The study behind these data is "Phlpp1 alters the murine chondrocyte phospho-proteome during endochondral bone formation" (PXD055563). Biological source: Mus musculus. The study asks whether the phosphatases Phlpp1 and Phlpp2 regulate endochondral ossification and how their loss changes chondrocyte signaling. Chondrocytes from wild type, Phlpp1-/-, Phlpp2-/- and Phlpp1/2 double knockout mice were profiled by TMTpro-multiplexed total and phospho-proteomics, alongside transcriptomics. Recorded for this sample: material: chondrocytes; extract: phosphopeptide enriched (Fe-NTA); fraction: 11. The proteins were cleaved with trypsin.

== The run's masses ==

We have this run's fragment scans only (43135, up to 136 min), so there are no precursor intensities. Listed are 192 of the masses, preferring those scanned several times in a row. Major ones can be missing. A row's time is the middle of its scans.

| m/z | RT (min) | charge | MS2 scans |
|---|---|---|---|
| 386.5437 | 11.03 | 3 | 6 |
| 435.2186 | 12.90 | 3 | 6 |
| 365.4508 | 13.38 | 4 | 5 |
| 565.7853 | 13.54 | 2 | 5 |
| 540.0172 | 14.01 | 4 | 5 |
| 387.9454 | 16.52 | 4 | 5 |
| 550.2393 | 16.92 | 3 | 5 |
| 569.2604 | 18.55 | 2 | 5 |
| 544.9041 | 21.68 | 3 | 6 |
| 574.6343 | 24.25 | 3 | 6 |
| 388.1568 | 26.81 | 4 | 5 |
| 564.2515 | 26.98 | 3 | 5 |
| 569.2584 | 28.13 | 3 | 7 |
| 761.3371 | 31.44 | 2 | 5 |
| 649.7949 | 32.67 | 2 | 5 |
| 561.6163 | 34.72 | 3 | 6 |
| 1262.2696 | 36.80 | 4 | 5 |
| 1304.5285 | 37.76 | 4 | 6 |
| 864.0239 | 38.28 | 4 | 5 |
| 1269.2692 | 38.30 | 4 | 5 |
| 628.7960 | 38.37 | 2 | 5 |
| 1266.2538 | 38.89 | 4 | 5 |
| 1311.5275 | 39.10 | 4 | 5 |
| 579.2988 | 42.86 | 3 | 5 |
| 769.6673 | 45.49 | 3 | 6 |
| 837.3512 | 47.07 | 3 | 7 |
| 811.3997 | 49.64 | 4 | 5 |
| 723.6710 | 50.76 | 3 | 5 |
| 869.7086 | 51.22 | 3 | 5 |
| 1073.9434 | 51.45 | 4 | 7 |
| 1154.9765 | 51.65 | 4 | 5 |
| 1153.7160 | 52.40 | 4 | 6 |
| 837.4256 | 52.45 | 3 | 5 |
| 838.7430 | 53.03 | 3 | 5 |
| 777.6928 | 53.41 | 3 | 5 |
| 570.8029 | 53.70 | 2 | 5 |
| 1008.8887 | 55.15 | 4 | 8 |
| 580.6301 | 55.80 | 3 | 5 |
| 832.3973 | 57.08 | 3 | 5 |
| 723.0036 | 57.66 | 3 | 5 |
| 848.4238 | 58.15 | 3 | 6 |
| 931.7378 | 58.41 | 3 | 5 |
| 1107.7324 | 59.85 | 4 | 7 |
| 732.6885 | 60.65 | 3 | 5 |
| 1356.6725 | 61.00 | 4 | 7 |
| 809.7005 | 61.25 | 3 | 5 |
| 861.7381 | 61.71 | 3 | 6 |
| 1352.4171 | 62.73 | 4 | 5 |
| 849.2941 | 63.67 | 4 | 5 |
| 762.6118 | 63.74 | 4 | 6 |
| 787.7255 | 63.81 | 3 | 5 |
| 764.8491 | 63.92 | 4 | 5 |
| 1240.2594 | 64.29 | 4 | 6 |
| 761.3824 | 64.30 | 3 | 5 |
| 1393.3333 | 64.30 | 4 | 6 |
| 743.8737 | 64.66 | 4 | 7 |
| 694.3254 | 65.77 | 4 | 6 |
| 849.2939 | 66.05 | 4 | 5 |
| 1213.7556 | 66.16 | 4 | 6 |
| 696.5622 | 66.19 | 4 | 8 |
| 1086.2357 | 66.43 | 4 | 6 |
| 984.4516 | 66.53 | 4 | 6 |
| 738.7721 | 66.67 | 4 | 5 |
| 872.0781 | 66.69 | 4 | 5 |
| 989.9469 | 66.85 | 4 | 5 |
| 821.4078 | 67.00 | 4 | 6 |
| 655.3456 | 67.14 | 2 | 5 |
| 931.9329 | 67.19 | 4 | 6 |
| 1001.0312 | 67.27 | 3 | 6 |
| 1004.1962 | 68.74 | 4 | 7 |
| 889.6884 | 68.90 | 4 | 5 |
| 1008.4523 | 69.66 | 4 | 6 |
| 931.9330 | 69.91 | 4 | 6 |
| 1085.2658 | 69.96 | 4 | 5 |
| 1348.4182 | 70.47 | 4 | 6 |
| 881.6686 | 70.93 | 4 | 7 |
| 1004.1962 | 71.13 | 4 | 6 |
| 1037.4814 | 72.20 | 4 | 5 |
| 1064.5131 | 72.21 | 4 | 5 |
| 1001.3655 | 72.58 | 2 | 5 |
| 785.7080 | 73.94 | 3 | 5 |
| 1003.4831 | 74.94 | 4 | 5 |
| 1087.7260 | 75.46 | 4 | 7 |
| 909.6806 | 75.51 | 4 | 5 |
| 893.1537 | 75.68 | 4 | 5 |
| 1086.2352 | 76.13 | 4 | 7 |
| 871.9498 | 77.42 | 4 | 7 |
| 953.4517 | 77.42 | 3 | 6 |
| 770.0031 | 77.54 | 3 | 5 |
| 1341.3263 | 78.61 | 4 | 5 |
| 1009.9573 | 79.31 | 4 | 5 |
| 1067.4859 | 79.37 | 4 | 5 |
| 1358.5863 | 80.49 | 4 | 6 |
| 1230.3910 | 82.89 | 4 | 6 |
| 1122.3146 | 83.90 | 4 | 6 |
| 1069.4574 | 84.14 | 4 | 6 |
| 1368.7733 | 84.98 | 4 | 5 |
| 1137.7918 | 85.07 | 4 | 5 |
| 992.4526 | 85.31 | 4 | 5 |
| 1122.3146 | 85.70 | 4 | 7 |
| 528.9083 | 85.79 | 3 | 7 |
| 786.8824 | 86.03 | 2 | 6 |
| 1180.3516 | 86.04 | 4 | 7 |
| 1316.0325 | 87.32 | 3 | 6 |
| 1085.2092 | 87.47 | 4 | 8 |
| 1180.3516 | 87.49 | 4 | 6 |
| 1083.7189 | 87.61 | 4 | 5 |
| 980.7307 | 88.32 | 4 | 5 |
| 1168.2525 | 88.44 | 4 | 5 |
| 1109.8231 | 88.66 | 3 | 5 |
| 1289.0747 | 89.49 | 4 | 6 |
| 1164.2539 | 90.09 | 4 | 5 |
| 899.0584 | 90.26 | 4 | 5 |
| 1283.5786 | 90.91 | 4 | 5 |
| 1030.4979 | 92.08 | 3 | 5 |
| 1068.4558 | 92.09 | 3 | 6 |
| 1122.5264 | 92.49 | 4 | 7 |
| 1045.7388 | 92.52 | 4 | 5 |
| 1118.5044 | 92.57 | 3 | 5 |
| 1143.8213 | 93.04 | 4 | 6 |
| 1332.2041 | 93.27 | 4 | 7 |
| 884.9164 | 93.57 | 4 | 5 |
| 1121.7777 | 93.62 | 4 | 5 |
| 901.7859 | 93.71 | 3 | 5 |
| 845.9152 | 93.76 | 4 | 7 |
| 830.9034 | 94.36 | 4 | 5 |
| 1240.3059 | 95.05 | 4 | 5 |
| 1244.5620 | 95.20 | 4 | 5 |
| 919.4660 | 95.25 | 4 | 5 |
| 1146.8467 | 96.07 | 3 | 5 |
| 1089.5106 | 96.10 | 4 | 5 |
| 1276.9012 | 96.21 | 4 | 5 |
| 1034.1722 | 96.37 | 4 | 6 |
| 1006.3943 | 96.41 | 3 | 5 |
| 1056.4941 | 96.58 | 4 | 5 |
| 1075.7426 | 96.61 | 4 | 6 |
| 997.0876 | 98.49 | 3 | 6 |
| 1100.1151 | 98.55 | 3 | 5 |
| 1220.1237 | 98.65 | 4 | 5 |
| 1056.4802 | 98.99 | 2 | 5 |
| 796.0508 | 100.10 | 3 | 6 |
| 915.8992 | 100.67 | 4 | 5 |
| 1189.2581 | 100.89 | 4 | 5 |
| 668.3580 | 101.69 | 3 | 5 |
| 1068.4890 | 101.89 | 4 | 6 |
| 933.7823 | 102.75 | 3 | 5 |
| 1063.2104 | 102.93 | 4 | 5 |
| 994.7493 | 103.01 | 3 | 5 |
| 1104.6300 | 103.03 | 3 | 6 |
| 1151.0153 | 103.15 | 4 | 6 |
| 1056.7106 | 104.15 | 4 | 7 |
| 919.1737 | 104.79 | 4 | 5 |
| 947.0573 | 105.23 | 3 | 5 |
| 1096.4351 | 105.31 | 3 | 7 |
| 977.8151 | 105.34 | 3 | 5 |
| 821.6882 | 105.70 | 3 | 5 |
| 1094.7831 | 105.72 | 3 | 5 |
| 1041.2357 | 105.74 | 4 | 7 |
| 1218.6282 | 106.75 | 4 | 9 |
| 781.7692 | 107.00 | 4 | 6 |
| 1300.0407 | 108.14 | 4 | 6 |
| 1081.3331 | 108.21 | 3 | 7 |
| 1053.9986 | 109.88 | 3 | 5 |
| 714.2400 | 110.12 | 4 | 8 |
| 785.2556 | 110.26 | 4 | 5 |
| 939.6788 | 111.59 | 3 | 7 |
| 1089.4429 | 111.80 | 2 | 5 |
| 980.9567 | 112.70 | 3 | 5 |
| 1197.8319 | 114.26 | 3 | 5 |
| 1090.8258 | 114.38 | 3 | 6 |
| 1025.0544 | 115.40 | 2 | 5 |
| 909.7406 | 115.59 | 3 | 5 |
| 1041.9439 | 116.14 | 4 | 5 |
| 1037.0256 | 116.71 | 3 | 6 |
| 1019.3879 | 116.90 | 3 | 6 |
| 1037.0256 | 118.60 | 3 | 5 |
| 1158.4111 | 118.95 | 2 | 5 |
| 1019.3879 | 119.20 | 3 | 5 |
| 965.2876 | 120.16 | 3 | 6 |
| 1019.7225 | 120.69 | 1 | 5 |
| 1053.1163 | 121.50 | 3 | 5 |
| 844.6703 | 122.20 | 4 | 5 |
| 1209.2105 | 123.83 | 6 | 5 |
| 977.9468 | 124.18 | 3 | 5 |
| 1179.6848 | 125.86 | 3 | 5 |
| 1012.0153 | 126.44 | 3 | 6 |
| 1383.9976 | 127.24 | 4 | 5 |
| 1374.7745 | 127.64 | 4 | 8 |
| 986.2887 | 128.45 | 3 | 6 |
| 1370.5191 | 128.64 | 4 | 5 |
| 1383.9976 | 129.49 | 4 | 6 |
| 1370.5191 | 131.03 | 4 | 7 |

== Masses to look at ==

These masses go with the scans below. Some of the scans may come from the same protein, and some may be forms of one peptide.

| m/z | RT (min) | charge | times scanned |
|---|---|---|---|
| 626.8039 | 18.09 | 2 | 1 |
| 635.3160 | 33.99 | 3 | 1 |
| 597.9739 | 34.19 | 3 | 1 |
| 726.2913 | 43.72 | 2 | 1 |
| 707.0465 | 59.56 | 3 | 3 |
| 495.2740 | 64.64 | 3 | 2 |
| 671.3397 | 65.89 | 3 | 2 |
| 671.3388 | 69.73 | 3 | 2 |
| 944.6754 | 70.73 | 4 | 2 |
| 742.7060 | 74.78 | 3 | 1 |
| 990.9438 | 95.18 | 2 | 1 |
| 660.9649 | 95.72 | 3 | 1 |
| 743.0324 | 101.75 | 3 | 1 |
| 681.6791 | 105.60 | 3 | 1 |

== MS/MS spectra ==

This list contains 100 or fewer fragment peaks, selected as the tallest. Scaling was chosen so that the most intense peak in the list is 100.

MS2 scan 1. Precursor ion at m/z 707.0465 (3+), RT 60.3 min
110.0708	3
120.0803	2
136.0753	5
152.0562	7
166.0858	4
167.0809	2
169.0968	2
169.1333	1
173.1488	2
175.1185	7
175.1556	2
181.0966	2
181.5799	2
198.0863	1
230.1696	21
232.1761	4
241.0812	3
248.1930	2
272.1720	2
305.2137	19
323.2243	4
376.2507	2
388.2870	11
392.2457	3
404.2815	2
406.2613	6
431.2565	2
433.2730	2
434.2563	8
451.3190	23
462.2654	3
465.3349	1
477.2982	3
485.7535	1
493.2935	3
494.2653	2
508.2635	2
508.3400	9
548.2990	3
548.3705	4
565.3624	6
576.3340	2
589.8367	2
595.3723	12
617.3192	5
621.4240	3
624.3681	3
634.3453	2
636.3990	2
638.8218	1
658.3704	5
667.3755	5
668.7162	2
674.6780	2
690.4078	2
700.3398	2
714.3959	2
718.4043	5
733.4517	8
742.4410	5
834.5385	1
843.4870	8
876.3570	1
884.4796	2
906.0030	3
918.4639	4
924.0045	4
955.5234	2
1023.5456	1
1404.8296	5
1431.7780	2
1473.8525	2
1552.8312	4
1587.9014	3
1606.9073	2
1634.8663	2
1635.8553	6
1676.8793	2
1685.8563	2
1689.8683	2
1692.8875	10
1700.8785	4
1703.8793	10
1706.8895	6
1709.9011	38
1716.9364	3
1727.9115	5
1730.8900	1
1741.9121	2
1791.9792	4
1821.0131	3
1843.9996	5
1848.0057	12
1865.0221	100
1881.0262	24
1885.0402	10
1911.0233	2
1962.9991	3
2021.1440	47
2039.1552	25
Possible sequences:
#1 [+304.2071]-ENS[+79.9663]K[+304.2071]ETFSGK[+304.2071], probability 99%
Fragment matches: 451.3190 -> y1, 508.3400 -> y2, 595.3723 -> y3, 742.4410 -> y4, 843.4870 -> y5, 1404.8296 -> y7, 434.2563 -> b1, 548.2990 -> b2, 638.8218 -> b5²⁺, 1473.8525 -> y8-H3PO4, 1587.9014 -> y9-H3PO4, 617.3192 -> b3-H3PO4, 589.8367 -> b5-H3PO4²⁺, 406.2613 -> a1, 120.0803 -> immonium F, 305.2137 -> intact tag

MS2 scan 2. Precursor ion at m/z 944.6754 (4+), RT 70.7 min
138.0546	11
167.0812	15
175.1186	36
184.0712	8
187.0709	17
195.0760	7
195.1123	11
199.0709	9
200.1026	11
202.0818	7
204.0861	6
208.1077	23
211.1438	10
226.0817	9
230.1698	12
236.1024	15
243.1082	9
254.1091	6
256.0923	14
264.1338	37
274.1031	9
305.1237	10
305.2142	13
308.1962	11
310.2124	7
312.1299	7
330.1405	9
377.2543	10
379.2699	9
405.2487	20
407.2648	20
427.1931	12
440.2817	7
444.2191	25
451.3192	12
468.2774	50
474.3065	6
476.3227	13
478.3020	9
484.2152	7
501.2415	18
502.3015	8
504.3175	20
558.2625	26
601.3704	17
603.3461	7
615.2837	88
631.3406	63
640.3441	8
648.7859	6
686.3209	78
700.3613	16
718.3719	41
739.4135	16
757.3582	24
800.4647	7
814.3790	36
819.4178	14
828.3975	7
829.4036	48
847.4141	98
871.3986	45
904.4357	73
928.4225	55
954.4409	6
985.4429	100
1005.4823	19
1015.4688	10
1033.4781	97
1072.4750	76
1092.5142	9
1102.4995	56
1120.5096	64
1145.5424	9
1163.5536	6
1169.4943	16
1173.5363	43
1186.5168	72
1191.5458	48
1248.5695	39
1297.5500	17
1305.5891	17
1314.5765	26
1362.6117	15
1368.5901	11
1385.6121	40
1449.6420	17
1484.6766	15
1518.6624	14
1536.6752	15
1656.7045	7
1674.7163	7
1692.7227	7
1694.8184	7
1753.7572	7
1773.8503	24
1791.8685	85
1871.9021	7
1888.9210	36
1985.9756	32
Possible sequences:
#1 [+304.2071]-YYSEGESAGGGSSSS[+79.9663]PPPPLVAQNSGGGGAAGGGPGDR, probability 85%
#2 [+304.2071]-YYSEGESAGGGSSS[+79.9663]SPPPPLVAQNSGGGGAAGGGPGDR, probability 10%
Fragment matches under the best match: 175.1186 -> y1, 444.2191 -> y4, 501.2415 -> y5, 558.2625 -> y6, 615.2837 -> y7, 686.3209 -> y8, 757.3582 -> y9, 814.3790 -> y10, 871.3986 -> y11, 928.4225 -> y12, 985.4429 -> y13, 1072.4750 -> y14, 1186.5168 -> y15, 1314.5765 -> y16, 1385.6121 -> y17, 1484.6766 -> y18, 1694.8184 -> y20, 1791.8685 -> y21, 1888.9210 -> y22, 1985.9756 -> y23, 468.2774 -> b1, 631.3406 -> b2, 718.3719 -> b3, 847.4141 -> b4, 904.4357 -> b5, 1033.4781 -> b6, 1120.5096 -> b7, 1191.5458 -> b8, 1248.5695 -> b9, 1305.5891 -> b10, 1362.6117 -> b11, 1449.6420 -> b12, 1536.6752 -> b13, 330.1405 -> y3-NH3, 427.1931 -> y4-NH3, 484.2152 -> y5-NH3, 1169.4943 -> y15-NH3, 1297.5500 -> y16-NH3, 648.7859 -> y16-H2O²⁺, 1368.5901 -> y17-NH3, 1773.8503 -> y21-H2O, 1871.9021 -> y22-NH3, 700.3613 -> b3-H2O, 829.4036 -> b4-H2O, 1015.4688 -> b6-H2O, 1102.4995 -> b7-H2O, 1173.5363 -> b8-H2O, 1518.6624 -> b13-H2O, 1692.7227 -> b15-H3PO4, 440.2817 -> a1, 603.3461 -> a2, 819.4178 -> a4, 1005.4823 -> a6, 1092.5142 -> a7, 1163.5536 -> a8, 184.0712 -> internal NS-H2O, 187.0709 -> internal EG, 195.1123 -> internal PP, 200.1026 -> internal AQ, 202.0818 -> internal NS, 211.1438 -> internal PL, 243.1082 -> internal QN, 256.0923 -> internal SEG-H2O, 274.1031 -> internal SEG, 308.1962 -> internal PPL, 310.2124 -> internal PLV, 405.2487 -> internal PPPL, 407.2648 -> internal PPLV, 478.3020 -> internal PPLVA, 502.3015 -> internal PPPPL, 504.3175 -> internal PPPLV, 601.3704 -> internal PPPPLV, 305.2142 -> intact tag

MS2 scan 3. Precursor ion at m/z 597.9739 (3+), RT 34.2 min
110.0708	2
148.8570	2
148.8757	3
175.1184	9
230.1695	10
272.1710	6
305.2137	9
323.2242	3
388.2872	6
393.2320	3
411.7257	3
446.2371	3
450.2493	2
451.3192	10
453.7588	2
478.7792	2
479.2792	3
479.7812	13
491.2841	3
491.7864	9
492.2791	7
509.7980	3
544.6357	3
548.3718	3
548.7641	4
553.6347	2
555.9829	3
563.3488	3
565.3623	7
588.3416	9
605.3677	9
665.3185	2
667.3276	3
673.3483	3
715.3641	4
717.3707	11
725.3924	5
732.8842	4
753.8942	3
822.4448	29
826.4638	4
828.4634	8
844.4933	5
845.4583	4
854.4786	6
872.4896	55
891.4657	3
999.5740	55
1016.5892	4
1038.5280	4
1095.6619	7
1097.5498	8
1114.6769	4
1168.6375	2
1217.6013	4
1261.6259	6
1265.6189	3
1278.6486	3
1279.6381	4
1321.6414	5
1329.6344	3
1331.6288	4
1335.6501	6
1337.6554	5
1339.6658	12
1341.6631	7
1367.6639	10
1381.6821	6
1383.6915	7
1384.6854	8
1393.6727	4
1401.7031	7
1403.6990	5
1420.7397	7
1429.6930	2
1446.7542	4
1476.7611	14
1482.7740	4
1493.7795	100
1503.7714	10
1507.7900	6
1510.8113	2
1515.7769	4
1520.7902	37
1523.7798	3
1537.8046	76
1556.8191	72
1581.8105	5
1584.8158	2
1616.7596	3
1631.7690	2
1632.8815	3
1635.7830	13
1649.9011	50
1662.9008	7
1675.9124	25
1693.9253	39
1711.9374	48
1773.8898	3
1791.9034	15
Possible sequences:
#1 [+304.2071]-GSRPTS[+79.9663]PC[+57.0215]NK[+304.2071], probability 80%
#2 [+304.2071]-GSRPT[+79.9663]SPC[+57.0215]NK[+304.2071], probability 10%
Fragment matches under the best match: 451.3192 -> y1, 565.3623 -> y2, 725.3924 -> y3, 822.4448 -> y4, 411.7257 -> y4²⁺, 605.3677 -> b3, 891.4657 -> y5-H3PO4, 446.2371 -> y5-H3PO4²⁺, 588.3416 -> b3-NH3, 393.2320 -> b5-H2O²⁺, 872.4896 -> b6-H3PO4, 1791.9034 -> p, 305.2137 -> intact tag

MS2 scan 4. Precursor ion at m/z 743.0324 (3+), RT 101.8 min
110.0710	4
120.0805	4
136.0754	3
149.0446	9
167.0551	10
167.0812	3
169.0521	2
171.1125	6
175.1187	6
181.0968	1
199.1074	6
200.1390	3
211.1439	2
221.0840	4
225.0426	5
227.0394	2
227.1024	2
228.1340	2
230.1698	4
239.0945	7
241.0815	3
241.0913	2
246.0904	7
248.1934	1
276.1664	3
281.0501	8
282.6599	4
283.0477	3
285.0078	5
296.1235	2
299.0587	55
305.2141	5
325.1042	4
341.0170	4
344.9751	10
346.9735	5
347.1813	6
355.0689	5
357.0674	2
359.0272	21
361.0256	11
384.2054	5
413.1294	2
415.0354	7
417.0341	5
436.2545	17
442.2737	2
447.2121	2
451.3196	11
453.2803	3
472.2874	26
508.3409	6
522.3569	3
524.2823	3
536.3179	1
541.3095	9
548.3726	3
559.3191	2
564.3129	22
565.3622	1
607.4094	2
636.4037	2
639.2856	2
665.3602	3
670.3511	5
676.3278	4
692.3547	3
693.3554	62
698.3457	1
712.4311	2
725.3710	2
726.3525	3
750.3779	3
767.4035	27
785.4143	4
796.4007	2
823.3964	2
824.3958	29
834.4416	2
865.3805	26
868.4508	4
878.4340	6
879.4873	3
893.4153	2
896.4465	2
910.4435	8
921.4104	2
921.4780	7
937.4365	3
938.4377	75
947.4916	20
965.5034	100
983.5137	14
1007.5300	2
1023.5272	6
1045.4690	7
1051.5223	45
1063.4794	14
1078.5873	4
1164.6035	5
Possible sequences:
#1 [+304.2071]-MQEMNLLPTPES[+79.9663]PVTR, probability 99%
Fragment matches: 175.1187 -> y1, 276.1664 -> y2, 472.2874 -> y4, 639.2856 -> y5, 865.3805 -> y7, 1063.4794 -> y9, 436.2545 -> b1, 564.3129 -> b2, 693.3554 -> b3, 824.3958 -> b4, 938.4377 -> b5, 1051.5223 -> b6, 1164.6035 -> b7, 228.1340 -> y4-NH3²⁺, 541.3095 -> y5-H3PO4, 670.3511 -> y6-H3PO4, 767.4035 -> y7-H3PO4, 384.2054 -> y7-H3PO4²⁺, 868.4508 -> y8-H3PO4, 965.5034 -> y9-H3PO4, 1045.4690 -> y9-H2O, 1078.5873 -> y10-H3PO4, 676.3278 -> b3-NH3, 921.4104 -> b5-NH3, 536.3179 -> a2, 665.3602 -> a3, 796.4007 -> a4, 910.4435 -> a5, 1023.5272 -> a6, 171.1125 -> internal PT-CO, 181.0968 -> internal PT-H2O, 199.1074 -> internal PT, 211.1439 -> internal LP, 227.1024 -> internal PE, 246.0904 -> internal MN, 305.2141 -> intact tag

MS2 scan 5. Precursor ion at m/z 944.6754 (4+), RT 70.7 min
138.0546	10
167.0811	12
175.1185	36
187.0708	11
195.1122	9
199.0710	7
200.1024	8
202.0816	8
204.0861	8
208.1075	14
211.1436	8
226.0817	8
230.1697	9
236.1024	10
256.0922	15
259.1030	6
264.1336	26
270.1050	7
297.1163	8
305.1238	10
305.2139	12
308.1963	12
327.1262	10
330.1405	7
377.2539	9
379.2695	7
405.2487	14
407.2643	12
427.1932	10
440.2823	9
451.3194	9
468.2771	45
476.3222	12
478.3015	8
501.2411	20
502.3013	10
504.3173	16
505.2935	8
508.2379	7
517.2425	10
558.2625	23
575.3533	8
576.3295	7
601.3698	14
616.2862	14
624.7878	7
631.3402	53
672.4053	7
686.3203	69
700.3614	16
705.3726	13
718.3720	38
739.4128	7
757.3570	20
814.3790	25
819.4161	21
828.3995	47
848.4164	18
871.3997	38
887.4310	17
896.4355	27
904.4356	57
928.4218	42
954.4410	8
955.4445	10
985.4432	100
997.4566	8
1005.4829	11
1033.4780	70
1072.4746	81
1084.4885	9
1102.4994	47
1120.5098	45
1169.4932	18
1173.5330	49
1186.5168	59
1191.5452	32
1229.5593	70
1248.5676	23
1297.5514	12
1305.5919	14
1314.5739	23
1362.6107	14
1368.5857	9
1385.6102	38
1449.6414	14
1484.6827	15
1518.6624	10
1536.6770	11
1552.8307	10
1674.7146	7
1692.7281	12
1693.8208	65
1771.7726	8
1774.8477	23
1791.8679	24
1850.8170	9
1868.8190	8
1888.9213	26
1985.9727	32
Same precursor as scan 2 and at about the same time. Recurring here: that scan's y14, y15, y16, y17, y18, y21, y22 and y23.
Possible sequences:
#1 [+304.2071]-YYSEGESAGGGSSSS[+79.9663]PPPPLVAQNSGGGGAAGGGPGDR, probability 75%
#2 [+304.2071]-YYSEGESAGGGSSS[+79.9663]SPPPPLVAQNSGGGGAAGGGPGDR, probability 15%
Fragment matches under the best match: 175.1185 -> y1, 501.2411 -> y5, 558.2625 -> y6, 686.3203 -> y8, 757.3570 -> y9, 814.3790 -> y10, 871.3997 -> y11, 928.4218 -> y12, 985.4432 -> y13, 1072.4746 -> y14, 1186.5168 -> y15, 1314.5739 -> y16, 1385.6102 -> y17, 1484.6827 -> y18, 1791.8679 -> y21, 896.4355 -> y21²⁺, 1888.9213 -> y22, 1985.9727 -> y23, 468.2771 -> b1, 631.3402 -> b2, 718.3720 -> b3, 904.4356 -> b5, 1033.4780 -> b6, 1120.5098 -> b7, 1191.5452 -> b8, 1248.5676 -> b9, 1305.5919 -> b10, 1362.6107 -> b11, 1449.6414 -> b12, 1536.6770 -> b13, 330.1405 -> y3-NH3, 427.1932 -> y4-NH3, 1169.4932 -> y15-NH3, 1297.5514 -> y16-NH3, 1368.5857 -> y17-NH3, 1774.8477 -> y21-NH3, 887.4310 -> y21-H2O²⁺, 700.3614 -> b3-H2O, 1102.4994 -> b7-H2O, 1173.5330 -> b8-H2O, 1518.6624 -> b13-H2O, 1692.7281 -> b15-H3PO4, 440.2823 -> a1, 1005.4829 -> a6, 187.0708 -> internal EG, 195.1122 -> internal PP, 200.1024 -> internal AQ, 202.0816 -> internal NS, 211.1436 -> internal PL, 259.1030 -> internal NSG, 308.1963 -> internal PPL, 405.2487 -> internal PPPL, 407.2643 -> internal PPLV, 478.3015 -> internal PPLVA, 502.3013 -> internal PPPPL, 504.3173 -> internal PPPLV, 575.3533 -> internal PPPLVA, 601.3698 -> internal PPPPLV, 305.2139 -> intact tag

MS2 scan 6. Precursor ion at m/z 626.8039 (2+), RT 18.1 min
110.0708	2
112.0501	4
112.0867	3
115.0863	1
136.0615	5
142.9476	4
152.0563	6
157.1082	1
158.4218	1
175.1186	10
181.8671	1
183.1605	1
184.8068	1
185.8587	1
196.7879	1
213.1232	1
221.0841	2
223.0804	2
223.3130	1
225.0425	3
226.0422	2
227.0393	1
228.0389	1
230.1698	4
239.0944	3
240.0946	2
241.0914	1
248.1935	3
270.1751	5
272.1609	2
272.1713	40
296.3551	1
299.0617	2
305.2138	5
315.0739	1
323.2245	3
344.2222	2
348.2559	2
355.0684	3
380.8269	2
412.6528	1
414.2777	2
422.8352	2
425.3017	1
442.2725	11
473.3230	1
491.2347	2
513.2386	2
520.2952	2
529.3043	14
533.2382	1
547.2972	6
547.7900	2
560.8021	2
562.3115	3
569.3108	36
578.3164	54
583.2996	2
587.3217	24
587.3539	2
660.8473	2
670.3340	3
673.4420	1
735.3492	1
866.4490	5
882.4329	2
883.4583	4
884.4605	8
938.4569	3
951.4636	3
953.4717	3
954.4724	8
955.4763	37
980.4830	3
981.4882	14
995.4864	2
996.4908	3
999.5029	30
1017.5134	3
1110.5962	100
Possible sequences:
#1 [+304.2071]-HSPSTS[+79.9663]PR, probability 80%
#2 [+304.2071]-HSPS[+79.9663]TSPR, probability 10%
Fragment matches under the best match: 175.1186 -> y1, 272.1713 -> y2, 442.2725 -> b1, 529.3043 -> b2, 157.1082 -> y1-H2O, 883.4583 -> b6-H3PO4, 414.2777 -> a1, 110.0708 -> immonium H, 112.0867 -> immonium R-NH3, 305.2138 -> intact tag

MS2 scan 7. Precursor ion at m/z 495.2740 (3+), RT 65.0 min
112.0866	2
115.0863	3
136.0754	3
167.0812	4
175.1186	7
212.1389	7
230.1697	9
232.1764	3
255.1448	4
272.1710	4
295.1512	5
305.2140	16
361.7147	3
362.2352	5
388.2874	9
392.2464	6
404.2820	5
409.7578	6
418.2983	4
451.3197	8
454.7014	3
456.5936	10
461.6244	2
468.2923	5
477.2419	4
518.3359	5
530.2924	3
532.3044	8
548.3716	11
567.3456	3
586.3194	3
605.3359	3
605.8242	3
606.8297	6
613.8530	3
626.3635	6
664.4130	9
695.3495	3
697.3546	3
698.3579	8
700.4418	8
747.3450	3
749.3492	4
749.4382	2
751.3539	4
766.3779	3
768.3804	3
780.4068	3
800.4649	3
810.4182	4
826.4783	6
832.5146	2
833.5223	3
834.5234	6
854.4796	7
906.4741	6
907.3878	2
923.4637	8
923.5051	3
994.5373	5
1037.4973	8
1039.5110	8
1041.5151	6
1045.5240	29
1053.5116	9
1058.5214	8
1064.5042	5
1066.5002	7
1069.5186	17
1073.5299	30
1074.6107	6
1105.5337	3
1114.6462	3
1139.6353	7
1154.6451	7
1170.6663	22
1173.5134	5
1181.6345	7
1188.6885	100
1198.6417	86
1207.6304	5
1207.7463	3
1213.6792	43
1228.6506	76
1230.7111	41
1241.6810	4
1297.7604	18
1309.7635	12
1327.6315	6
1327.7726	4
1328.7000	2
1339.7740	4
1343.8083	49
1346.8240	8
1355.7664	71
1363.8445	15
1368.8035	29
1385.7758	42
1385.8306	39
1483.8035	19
Possible sequences: not identified

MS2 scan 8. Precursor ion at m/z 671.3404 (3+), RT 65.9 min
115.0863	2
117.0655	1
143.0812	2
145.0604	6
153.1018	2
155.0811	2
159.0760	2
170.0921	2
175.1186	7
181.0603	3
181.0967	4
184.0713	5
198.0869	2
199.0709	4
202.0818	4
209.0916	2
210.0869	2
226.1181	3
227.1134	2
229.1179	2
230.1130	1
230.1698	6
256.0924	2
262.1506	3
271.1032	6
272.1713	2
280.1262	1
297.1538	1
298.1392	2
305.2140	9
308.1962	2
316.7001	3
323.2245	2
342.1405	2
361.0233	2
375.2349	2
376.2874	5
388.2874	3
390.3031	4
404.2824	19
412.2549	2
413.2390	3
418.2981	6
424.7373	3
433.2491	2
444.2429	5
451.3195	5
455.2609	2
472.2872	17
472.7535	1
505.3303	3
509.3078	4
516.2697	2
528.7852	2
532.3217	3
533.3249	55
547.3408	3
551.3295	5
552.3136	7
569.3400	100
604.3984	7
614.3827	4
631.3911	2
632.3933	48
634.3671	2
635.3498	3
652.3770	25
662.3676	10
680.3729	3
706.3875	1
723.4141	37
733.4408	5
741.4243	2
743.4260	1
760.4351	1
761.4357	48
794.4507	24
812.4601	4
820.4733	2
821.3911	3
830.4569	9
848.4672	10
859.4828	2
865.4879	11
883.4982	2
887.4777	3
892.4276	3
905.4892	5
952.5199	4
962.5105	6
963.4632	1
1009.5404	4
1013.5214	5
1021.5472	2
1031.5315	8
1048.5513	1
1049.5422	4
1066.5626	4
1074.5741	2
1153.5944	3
Possible sequences:
#1 [+304.2071]-VEVESGGSAAAT[+79.9663]PPLSR, probability 99%
Fragment matches: 175.1186 -> y1, 262.1506 -> y2, 375.2349 -> y3, 472.2872 -> y4, 569.3400 -> y5, 821.3911 -> y7, 892.4276 -> y8, 963.4632 -> y9, 404.2824 -> b1, 533.3249 -> b2, 632.3933 -> b3, 761.4357 -> b4, 848.4672 -> b5, 905.4892 -> b6, 962.5105 -> b7, 1049.5422 -> b8, 455.2609 -> y4-NH3, 551.3295 -> y5-H2O, 552.3136 -> y5-NH3, 652.3770 -> y6-H3PO4, 723.4141 -> y7-H3PO4, 794.4507 -> y8-H3PO4, 865.4879 -> y9-H3PO4, 433.2491 -> y9-H3PO4²⁺, 952.5199 -> y10-H3PO4, 1009.5404 -> y11-H3PO4, 1066.5626 -> y12-H3PO4, 1153.5944 -> y13-H3PO4, 614.3827 -> b3-H2O, 743.4260 -> b4-H2O, 830.4569 -> b5-H2O, 887.4777 -> b6-H2O, 1031.5315 -> b8-H2O, 376.2874 -> a1, 505.3303 -> a2, 604.3984 -> a3, 733.4408 -> a4, 820.4733 -> a5, 1021.5472 -> a8, 115.0863 -> internal AA-CO, 117.0655 -> internal SG-CO, 143.0812 -> internal AA, 145.0604 -> internal SG, 159.0760 -> internal SA, 184.0713 -> internal SGG-H2O, 202.0818 -> internal SGG, 229.1179 -> internal EV, 230.1130 -> internal SAA, 308.1962 -> internal PPL, 305.2140 -> intact tag

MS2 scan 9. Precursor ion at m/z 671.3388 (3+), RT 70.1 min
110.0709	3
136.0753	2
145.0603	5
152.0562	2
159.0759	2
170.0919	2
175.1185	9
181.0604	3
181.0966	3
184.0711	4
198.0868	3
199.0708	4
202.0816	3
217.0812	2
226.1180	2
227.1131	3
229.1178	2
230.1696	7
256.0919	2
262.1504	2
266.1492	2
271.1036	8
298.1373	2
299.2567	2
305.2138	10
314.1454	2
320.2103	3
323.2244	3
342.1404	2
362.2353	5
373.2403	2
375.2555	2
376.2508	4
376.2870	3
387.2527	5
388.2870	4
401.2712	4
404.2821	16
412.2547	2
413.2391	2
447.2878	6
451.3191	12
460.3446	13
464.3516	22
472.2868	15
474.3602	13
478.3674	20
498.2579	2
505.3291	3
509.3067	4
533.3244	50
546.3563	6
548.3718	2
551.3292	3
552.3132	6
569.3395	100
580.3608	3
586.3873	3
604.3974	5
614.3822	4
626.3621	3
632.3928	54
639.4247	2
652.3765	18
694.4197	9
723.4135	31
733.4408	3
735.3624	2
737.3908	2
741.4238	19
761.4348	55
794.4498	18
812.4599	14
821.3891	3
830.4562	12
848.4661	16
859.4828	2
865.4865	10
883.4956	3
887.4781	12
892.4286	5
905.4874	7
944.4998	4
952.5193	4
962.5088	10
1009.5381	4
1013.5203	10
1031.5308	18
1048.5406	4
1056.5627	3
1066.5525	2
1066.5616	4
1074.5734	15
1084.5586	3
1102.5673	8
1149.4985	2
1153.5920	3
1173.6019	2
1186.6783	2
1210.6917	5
The same precursor as scan 8, but 4 min later. Shared peaks include that scan's b6, b7, y1, y2, y4, y5, y7 and y8.
Possible sequences:
#1 [+304.2071]-VEVESGGSAAAT[+79.9663]PPLSR, probability 90%
#2 [+304.2071]-VEVESGGS[+79.9663]AAATPPLSR, probability 5%
Fragment matches under the best match: 175.1185 -> y1, 262.1504 -> y2, 472.2868 -> y4, 569.3395 -> y5, 821.3891 -> y7, 892.4286 -> y8, 404.2821 -> b1, 533.3244 -> b2, 632.3928 -> b3, 761.4348 -> b4, 848.4661 -> b5, 905.4874 -> b6, 962.5088 -> b7, 551.3292 -> y5-H2O, 552.3132 -> y5-NH3, 652.3765 -> y6-H3PO4, 723.4135 -> y7-H3PO4, 794.4498 -> y8-H3PO4, 865.4865 -> y9-H3PO4, 952.5193 -> y10-H3PO4, 1009.5381 -> y11-H3PO4, 1066.5616 -> y12-H3PO4, 1153.5920 -> y13-H3PO4, 614.3822 -> b3-H2O, 830.4562 -> b5-H2O, 887.4781 -> b6-H2O, 944.4998 -> b7-H2O, 1031.5308 -> b8-H2O, 1102.5673 -> b9-H2O, 1173.6019 -> b10-H2O, 376.2870 -> a1, 505.3291 -> a2, 604.3974 -> a3, 733.4408 -> a4, 145.0603 -> internal SG, 159.0759 -> internal SA, 184.0711 -> internal SGG-H2O, 199.0708 -> internal ES-H2O, 202.0816 -> internal SGG, 217.0812 -> internal ES, 229.1178 -> internal EV, 305.2138 -> intact tag

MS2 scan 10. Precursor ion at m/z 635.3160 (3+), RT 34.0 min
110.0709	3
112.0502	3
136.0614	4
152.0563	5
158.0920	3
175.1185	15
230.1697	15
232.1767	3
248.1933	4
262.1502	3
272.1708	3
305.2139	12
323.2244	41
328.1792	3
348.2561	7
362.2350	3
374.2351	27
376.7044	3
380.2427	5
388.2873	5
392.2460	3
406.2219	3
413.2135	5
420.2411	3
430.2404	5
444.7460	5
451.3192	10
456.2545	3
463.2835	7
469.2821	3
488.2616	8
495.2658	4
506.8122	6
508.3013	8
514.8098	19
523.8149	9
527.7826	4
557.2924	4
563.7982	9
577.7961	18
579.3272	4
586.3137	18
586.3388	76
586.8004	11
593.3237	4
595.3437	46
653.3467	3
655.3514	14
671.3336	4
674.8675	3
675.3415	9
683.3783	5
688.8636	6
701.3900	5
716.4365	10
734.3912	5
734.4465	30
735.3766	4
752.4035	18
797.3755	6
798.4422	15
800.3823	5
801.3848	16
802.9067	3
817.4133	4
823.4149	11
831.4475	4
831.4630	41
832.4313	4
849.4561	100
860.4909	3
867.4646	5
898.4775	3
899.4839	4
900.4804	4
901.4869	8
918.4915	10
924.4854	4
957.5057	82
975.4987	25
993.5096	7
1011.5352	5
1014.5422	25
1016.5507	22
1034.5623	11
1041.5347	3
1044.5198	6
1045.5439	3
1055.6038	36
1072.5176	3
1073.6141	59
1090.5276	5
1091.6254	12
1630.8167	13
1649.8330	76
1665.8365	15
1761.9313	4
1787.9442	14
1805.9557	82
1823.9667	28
Possible sequences:
#1 [+304.2071]-GTPRN[+0.9840]GS[+79.9663]PPPGAPASR, probability 90%
Fragment matches: 175.1185 -> y1, 262.1502 -> y2, 430.2404 -> y4, 655.3514 -> y7, 328.1792 -> y7²⁺, 752.4035 -> y8, 376.7044 -> y8²⁺, 849.4561 -> y9, 362.2350 -> b1, 463.2835 -> b2, 716.4365 -> b4, 831.4630 -> b5, 444.7460 -> b6²⁺, 158.0920 -> y1-NH3, 413.2135 -> y4-NH3, 734.3912 -> y8-H2O, 735.3766 -> y8-NH3, 831.4475 -> y9-H2O, 832.4313 -> y9-NH3, 975.4987 -> y11-H3PO4, 1090.5276 -> y12-H3PO4, 957.5057 -> b7-H3PO4, 527.7826 -> b8-H3PO4²⁺, 653.3467 -> b11-H3PO4²⁺, 688.8636 -> b12-H3PO4²⁺, 305.2139 -> intact tag

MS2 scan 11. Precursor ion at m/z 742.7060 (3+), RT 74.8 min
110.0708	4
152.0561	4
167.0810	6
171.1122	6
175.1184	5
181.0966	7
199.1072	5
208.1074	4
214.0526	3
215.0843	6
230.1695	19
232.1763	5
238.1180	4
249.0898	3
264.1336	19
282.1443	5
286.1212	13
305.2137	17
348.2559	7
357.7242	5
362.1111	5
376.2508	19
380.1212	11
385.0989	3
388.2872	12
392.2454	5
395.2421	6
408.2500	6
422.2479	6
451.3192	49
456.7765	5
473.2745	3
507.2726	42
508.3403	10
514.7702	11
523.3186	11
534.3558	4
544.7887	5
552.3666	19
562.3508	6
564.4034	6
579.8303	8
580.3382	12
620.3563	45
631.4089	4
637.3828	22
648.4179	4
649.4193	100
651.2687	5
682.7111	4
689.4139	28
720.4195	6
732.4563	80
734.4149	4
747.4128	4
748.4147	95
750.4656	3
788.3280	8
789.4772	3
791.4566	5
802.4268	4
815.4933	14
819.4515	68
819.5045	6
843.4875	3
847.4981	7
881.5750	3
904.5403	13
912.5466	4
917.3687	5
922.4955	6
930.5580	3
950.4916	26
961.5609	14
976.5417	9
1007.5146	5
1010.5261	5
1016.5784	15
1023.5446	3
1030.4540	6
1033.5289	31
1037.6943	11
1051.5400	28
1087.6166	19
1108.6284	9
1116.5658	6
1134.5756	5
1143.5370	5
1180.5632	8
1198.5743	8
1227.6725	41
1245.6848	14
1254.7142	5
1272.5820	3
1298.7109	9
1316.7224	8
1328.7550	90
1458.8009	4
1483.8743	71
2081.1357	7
Possible sequences:
#1 [+304.2071]-SDLQAMTM[+15.9949]PTT[+79.9663]PTK[+304.2071], probability 90%
#2 [+304.2071]-SDLQAMTM[+15.9949]PT[+79.9663]TPTK[+304.2071], probability 10%
Fragment matches under the best match: 451.3192 -> y1, 552.3666 -> y2, 649.4193 -> y3, 514.7702 -> y6²⁺, 392.2454 -> b1, 507.2726 -> b2, 620.3563 -> b3, 748.4147 -> b4, 819.4515 -> b5, 950.4916 -> b6, 1051.5400 -> b7, 1198.5743 -> b8, 534.3558 -> y2-H2O, 631.4089 -> y3-H2O, 732.4563 -> y4-H3PO4, 930.5580 -> y6-H3PO4, 1010.5261 -> y6-H2O, 802.4268 -> b5-NH3, 1033.5289 -> b7-H2O, 1134.5756 -> b8-CH4SO, 1180.5632 -> b8-H2O, 720.4195 -> a4, 791.4566 -> a5, 922.4955 -> a6, 1023.5446 -> a7, 171.1122 -> internal PT-CO, 181.0966 -> internal PT-H2O, 199.1072 -> internal PT, 249.0898 -> internal TM[+15.9949], 362.1111 -> internal PTT[+79.9663]-H2O, 380.1212 -> internal PTT[+79.9663], 305.2137 -> intact tag

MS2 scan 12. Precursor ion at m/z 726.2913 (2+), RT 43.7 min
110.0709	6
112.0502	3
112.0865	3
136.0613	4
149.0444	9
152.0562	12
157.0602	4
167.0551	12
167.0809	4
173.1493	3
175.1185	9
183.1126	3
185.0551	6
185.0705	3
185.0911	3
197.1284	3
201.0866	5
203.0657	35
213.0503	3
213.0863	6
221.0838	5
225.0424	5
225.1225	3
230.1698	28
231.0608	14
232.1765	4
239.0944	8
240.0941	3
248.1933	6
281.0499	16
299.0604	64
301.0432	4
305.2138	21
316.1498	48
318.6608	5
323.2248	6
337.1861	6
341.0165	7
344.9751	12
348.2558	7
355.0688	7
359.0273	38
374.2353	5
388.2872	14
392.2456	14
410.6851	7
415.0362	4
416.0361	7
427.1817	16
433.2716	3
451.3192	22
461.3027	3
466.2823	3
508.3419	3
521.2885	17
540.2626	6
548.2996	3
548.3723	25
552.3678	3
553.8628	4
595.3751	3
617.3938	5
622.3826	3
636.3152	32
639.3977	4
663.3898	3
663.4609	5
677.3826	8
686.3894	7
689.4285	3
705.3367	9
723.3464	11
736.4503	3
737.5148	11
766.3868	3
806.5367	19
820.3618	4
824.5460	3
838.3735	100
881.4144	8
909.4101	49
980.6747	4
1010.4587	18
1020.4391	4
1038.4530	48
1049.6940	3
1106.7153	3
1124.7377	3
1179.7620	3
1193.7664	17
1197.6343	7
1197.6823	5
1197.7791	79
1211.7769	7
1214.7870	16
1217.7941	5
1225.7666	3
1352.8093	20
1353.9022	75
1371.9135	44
Possible sequences:
#1 [+304.2071]-SEDSDAELS[+79.9663]D, probability 99%
Fragment matches: 301.0432 -> y2, 392.2456 -> b1, 521.2885 -> b2, 636.3152 -> b3, 723.3464 -> b4, 838.3735 -> b5, 909.4101 -> b6, 1038.4530 -> b7, 203.0657 -> y2-H3PO4, 316.1498 -> y3-H3PO4, 705.3367 -> b4-H2O, 820.3618 -> b5-H2O, 1020.4391 -> b7-H2O, 881.4144 -> a6, 1010.4587 -> a7, 305.2138 -> intact tag

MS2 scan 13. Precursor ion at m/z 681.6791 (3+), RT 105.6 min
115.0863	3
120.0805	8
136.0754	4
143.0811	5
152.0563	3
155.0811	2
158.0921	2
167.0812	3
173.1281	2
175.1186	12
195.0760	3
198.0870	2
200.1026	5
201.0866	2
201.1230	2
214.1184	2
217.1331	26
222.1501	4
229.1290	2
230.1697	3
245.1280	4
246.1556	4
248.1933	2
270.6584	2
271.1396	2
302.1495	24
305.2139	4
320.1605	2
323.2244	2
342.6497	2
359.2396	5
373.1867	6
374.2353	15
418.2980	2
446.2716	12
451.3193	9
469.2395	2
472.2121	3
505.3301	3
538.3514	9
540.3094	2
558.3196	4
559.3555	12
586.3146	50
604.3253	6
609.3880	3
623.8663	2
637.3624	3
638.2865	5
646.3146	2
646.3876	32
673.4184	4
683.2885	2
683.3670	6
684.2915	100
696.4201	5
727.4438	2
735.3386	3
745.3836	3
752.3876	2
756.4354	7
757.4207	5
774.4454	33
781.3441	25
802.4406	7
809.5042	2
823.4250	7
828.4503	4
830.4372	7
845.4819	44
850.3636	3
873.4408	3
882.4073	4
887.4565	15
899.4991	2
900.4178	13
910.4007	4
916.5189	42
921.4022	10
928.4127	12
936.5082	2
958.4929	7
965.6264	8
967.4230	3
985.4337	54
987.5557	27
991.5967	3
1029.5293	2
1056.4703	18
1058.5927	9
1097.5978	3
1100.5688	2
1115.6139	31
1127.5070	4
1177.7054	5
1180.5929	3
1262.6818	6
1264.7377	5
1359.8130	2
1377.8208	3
Possible sequences:
#1 [+304.2071]-S[+79.9663]PDPFGAAAAQSLSLAR, probability 99%
Fragment matches: 175.1186 -> y1, 246.1556 -> y2, 359.2396 -> y3, 446.2716 -> y4, 559.3555 -> y5, 646.3876 -> y6, 774.4454 -> y7, 845.4819 -> y8, 916.5189 -> y9, 987.5557 -> y10, 1058.5927 -> y11, 1115.6139 -> y12, 1262.6818 -> y13, 472.2121 -> b1, 684.2915 -> b3, 781.3441 -> b4, 928.4127 -> b5, 985.4337 -> b6, 1056.4703 -> b7, 1127.5070 -> b8, 158.0921 -> y1-NH3, 229.1290 -> y2-NH3, 756.4354 -> y7-H2O, 757.4207 -> y7-NH3, 828.4503 -> y8-NH3, 899.4991 -> y9-NH3, 1097.5978 -> y12-H2O, 586.3146 -> b3-H3PO4, 683.3670 -> b4-H3PO4, 830.4372 -> b5-H3PO4, 910.4007 -> b5-H2O, 887.4565 -> b6-H3PO4, 967.4230 -> b6-H2O, 958.4929 -> b7-H3PO4, 1029.5293 -> b8-H3PO4, 1100.5688 -> b9-H3PO4, 900.4178 -> a5, 115.0863 -> internal AA-CO, 143.0811 -> internal AA, 173.1281 -> internal SL-CO, 200.1026 -> internal AQ, 201.1230 -> internal SL, 214.1184 -> internal AAA, 217.1331 -> internal PF-CO, 245.1280 -> internal PF, 271.1396 -> internal AAQ, 302.1495 -> internal PFG, 373.1867 -> internal PFGA, 120.0805 -> immonium F, 305.2139 -> intact tag

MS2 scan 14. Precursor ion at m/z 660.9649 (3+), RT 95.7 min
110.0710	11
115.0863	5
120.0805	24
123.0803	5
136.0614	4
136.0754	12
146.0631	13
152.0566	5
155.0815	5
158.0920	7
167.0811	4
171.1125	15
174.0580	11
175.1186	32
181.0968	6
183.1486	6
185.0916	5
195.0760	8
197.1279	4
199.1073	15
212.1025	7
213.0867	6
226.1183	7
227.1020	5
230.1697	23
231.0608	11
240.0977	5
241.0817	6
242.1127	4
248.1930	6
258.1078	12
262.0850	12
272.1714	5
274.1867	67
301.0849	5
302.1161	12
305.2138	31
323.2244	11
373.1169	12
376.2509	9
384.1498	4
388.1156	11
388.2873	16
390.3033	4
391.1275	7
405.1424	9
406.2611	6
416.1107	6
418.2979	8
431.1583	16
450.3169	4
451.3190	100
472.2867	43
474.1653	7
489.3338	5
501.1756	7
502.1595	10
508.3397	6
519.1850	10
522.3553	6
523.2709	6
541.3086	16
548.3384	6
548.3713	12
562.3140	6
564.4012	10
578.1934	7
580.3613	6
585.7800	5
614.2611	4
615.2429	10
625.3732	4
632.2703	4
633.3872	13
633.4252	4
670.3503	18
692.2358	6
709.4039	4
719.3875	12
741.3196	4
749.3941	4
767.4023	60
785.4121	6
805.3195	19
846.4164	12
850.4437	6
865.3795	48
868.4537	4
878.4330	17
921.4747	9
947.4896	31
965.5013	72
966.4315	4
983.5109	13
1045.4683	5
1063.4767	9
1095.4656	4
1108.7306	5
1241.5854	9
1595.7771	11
Against scan 4, the neutral mass is about 246.20 Da lighter. Recurring here: scan 4's y1, y4, y7 and y9. Moved by the same mass: scan 4's b4 to 578.1934, b5 to 692.2358, b6 to 805.3195.
Possible sequences:
#1 [+42.0106]-MQEM[+15.9949]NLLPTPES[+79.9663]PVTR, probability 99%
Fragment matches: 175.1186 -> y1, 472.2867 -> y4, 865.3795 -> y7, 966.4315 -> y8, 1063.4767 -> y9, 174.0580 -> b1, 302.1161 -> b2, 431.1583 -> b3, 578.1934 -> b4, 692.2358 -> b5, 805.3195 -> b6, 158.0920 -> y1-NH3, 541.3086 -> y5-H3PO4, 670.3503 -> y6-H3PO4, 767.4023 -> y7-H3PO4, 868.4537 -> y8-H3PO4, 965.5013 -> y9-H3PO4, 1045.4683 -> y9-H2O, 741.3196 -> b6-CH4SO, 146.0631 -> a1, 373.1169 -> internal EM[+15.9949]N-H2O, 391.1275 -> internal EM[+15.9949]N, 405.1424 -> internal QEM[+15.9949], 519.1850 -> internal QEM[+15.9949]N

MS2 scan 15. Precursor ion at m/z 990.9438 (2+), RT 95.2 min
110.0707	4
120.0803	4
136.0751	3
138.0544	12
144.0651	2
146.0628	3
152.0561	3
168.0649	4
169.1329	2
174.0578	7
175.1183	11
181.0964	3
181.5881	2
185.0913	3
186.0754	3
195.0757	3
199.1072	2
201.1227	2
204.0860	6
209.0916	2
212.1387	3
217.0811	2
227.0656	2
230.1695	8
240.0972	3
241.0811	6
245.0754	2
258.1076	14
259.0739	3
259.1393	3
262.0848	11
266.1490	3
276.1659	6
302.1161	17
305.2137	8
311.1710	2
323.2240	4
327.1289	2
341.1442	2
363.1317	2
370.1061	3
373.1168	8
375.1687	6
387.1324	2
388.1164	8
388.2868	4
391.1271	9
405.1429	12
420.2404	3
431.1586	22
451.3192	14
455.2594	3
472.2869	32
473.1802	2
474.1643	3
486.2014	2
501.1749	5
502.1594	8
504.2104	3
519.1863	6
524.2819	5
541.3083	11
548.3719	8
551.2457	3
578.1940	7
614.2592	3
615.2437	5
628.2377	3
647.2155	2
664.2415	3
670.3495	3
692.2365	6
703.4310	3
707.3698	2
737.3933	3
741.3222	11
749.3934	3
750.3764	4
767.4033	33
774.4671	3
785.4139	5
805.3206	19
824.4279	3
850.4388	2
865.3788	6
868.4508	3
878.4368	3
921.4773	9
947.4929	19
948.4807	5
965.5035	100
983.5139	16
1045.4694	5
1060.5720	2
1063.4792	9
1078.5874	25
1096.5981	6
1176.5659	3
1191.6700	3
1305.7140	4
The same neutral mass as scan 14, in a different charge state. Recurring here: that scan's b3, b4, b5, b6, y1, y4, y7 and y9.
Possible sequences:
#1 [+42.0106]-MQEM[+15.9949]NLLPTPES[+79.9663]PVTR, probability 99%
Fragment matches: 175.1183 -> y1, 276.1659 -> y2, 472.2869 -> y4, 865.3788 -> y7, 1063.4792 -> y9, 1176.5659 -> y10, 174.0578 -> b1, 302.1161 -> b2, 431.1586 -> b3, 578.1940 -> b4, 692.2365 -> b5, 805.3206 -> b6, 259.1393 -> y2-NH3, 455.2594 -> y4-NH3, 541.3083 -> y5-H3PO4, 670.3495 -> y6-H3PO4, 767.4033 -> y7-H3PO4, 868.4508 -> y8-H3PO4, 965.5035 -> y9-H3PO4, 1045.4694 -> y9-H2O, 1078.5874 -> y10-H3PO4, 1191.6700 -> y11-H3PO4, 1305.7140 -> y12-H3PO4, 628.2377 -> b5-CH4SO, 741.3222 -> b6-CH4SO, 146.0628 -> a1, 664.2415 -> a5, 181.0964 -> internal PT-H2O, 199.1072 -> internal PT, 201.1227 -> internal VT, 240.0972 -> internal QE-H2O, 258.1076 -> internal QE, 262.0848 -> internal M[+15.9949]N, 373.1168 -> internal EM[+15.9949]N-H2O, 375.1687 -> internal M[+15.9949]NL, 387.1324 -> internal QEM[+15.9949]-H2O, 391.1271 -> internal EM[+15.9949]N, 405.1429 -> internal QEM[+15.9949], 504.2104 -> internal EM[+15.9949]NL, 519.1863 -> internal QEM[+15.9949]N

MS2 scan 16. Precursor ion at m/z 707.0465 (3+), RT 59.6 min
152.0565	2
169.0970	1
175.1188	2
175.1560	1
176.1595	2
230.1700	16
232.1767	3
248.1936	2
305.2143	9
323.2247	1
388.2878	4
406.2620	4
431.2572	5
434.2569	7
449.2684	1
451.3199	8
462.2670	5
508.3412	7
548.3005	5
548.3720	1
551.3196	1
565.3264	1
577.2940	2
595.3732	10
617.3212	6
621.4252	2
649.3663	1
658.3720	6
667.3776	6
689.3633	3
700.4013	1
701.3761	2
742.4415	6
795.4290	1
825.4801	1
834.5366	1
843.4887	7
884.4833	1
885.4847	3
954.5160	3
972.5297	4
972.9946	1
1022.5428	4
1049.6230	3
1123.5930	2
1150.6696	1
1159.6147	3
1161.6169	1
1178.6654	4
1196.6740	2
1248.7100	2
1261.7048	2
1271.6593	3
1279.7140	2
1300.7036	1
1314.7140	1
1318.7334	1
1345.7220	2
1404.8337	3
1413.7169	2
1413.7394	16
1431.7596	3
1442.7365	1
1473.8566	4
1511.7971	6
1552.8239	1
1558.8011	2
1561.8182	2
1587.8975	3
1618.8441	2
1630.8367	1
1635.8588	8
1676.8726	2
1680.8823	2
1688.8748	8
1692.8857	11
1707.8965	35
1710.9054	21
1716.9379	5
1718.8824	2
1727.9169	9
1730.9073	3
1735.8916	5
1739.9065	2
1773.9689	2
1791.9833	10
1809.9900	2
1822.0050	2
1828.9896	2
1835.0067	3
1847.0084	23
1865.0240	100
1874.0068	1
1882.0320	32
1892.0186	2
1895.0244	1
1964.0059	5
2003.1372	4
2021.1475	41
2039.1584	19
Same precursor as scan 1. Shared peaks include that scan's b1, b2, y1, y2, y3, y4, y5 and y7.
Possible sequences:
#1 [+304.2071]-ENS[+79.9663]K[+304.2071]ETFSGK[+304.2071], probability 90%
Fragment matches: 451.3199 -> y1, 508.3412 -> y2, 595.3732 -> y3, 742.4415 -> y4, 843.4887 -> y5, 972.5297 -> y6, 1404.8337 -> y7, 434.2569 -> b1, 548.3005 -> b2, 825.4801 -> y5-H2O, 954.5160 -> y6-H2O, 1473.8566 -> y8-H3PO4, 1587.8975 -> y9-H3PO4, 617.3212 -> b3-H3PO4, 1049.6230 -> b4-H3PO4, 1178.6654 -> b5-H3PO4, 1279.7140 -> b6-H3PO4, 406.2620 -> a1, 701.3761 -> p-NH3³⁺, 305.2143 -> intact tag

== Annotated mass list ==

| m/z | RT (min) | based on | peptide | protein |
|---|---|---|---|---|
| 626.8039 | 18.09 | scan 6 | [+304.2071]-HSPSTS[+79.9663]PR (site uncertain) | Nfatc1 |
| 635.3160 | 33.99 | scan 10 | [+304.2071]-GTPRN[+0.9840]GS[+79.9663]PPPGAPASR | Tsc22d4 |
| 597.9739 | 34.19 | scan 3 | [+304.2071]-GSRPTS[+79.9663]PC[+57.0215]NK[+304.2071] (site uncertain) | Nfatc1 |
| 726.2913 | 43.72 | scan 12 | [+304.2071]-SEDSDAELS[+79.9663]D | Zmym4 |
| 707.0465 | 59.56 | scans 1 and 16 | [+304.2071]-ENS[+79.9663]K[+304.2071]ETFSGK[+304.2071] | Zmym4 |
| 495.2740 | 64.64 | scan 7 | no label | - |
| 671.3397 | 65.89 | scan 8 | [+304.2071]-VEVESGGSAAAT[+79.9663]PPLSR | Tsc22d4 |
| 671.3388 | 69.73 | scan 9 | [+304.2071]-VEVESGGSAAAT[+79.9663]PPLSR (site uncertain) | Tsc22d4 |
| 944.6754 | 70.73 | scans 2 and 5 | [+304.2071]-YYSEGESAGGGSSSS[+79.9663]PPPPLVAQNSGGGGAAGGGPGDR (site uncertain) | Ddhd1 |
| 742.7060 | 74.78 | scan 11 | [+304.2071]-SDLQAMTM[+15.9949]PTT[+79.9663]PTK[+304.2071] (site uncertain) | Maged2 |
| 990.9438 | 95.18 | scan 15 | [+42.0106]-MQEM[+15.9949]NLLPTPES[+79.9663]PVTR | Psmc3 |
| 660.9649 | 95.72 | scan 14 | [+42.0106]-MQEM[+15.9949]NLLPTPES[+79.9663]PVTR | Psmc3 |
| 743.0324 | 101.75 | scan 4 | [+304.2071]-MQEMNLLPTPES[+79.9663]PVTR | Psmc3 |
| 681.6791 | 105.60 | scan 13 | [+304.2071]-S[+79.9663]PDPFGAAAAQSLSLAR | Tsc22d4 |

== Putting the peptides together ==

- Scans 1, 12 and 16: 2 peptides of Zinc finger MYM-type protein 4 (Zmym4, A2A791). These scans cover residues 159-168 and 1540-1549 of its 1549 residues.
- Scans 3 and 6: 2 peptides of Nuclear factor of activated T-cells, cytoplasmic 1 (Nfatc1, O88942). These scans cover residues 238-245 and 258-267 of its 717 residues.
- Scans 8, 9, 10 and 13: 3 peptides of TSC22 domain family protein 4 (Tsc22d4, Q9EQN3). These scans cover residues 56-71, 212-228 and 271-287 of its 387 residues.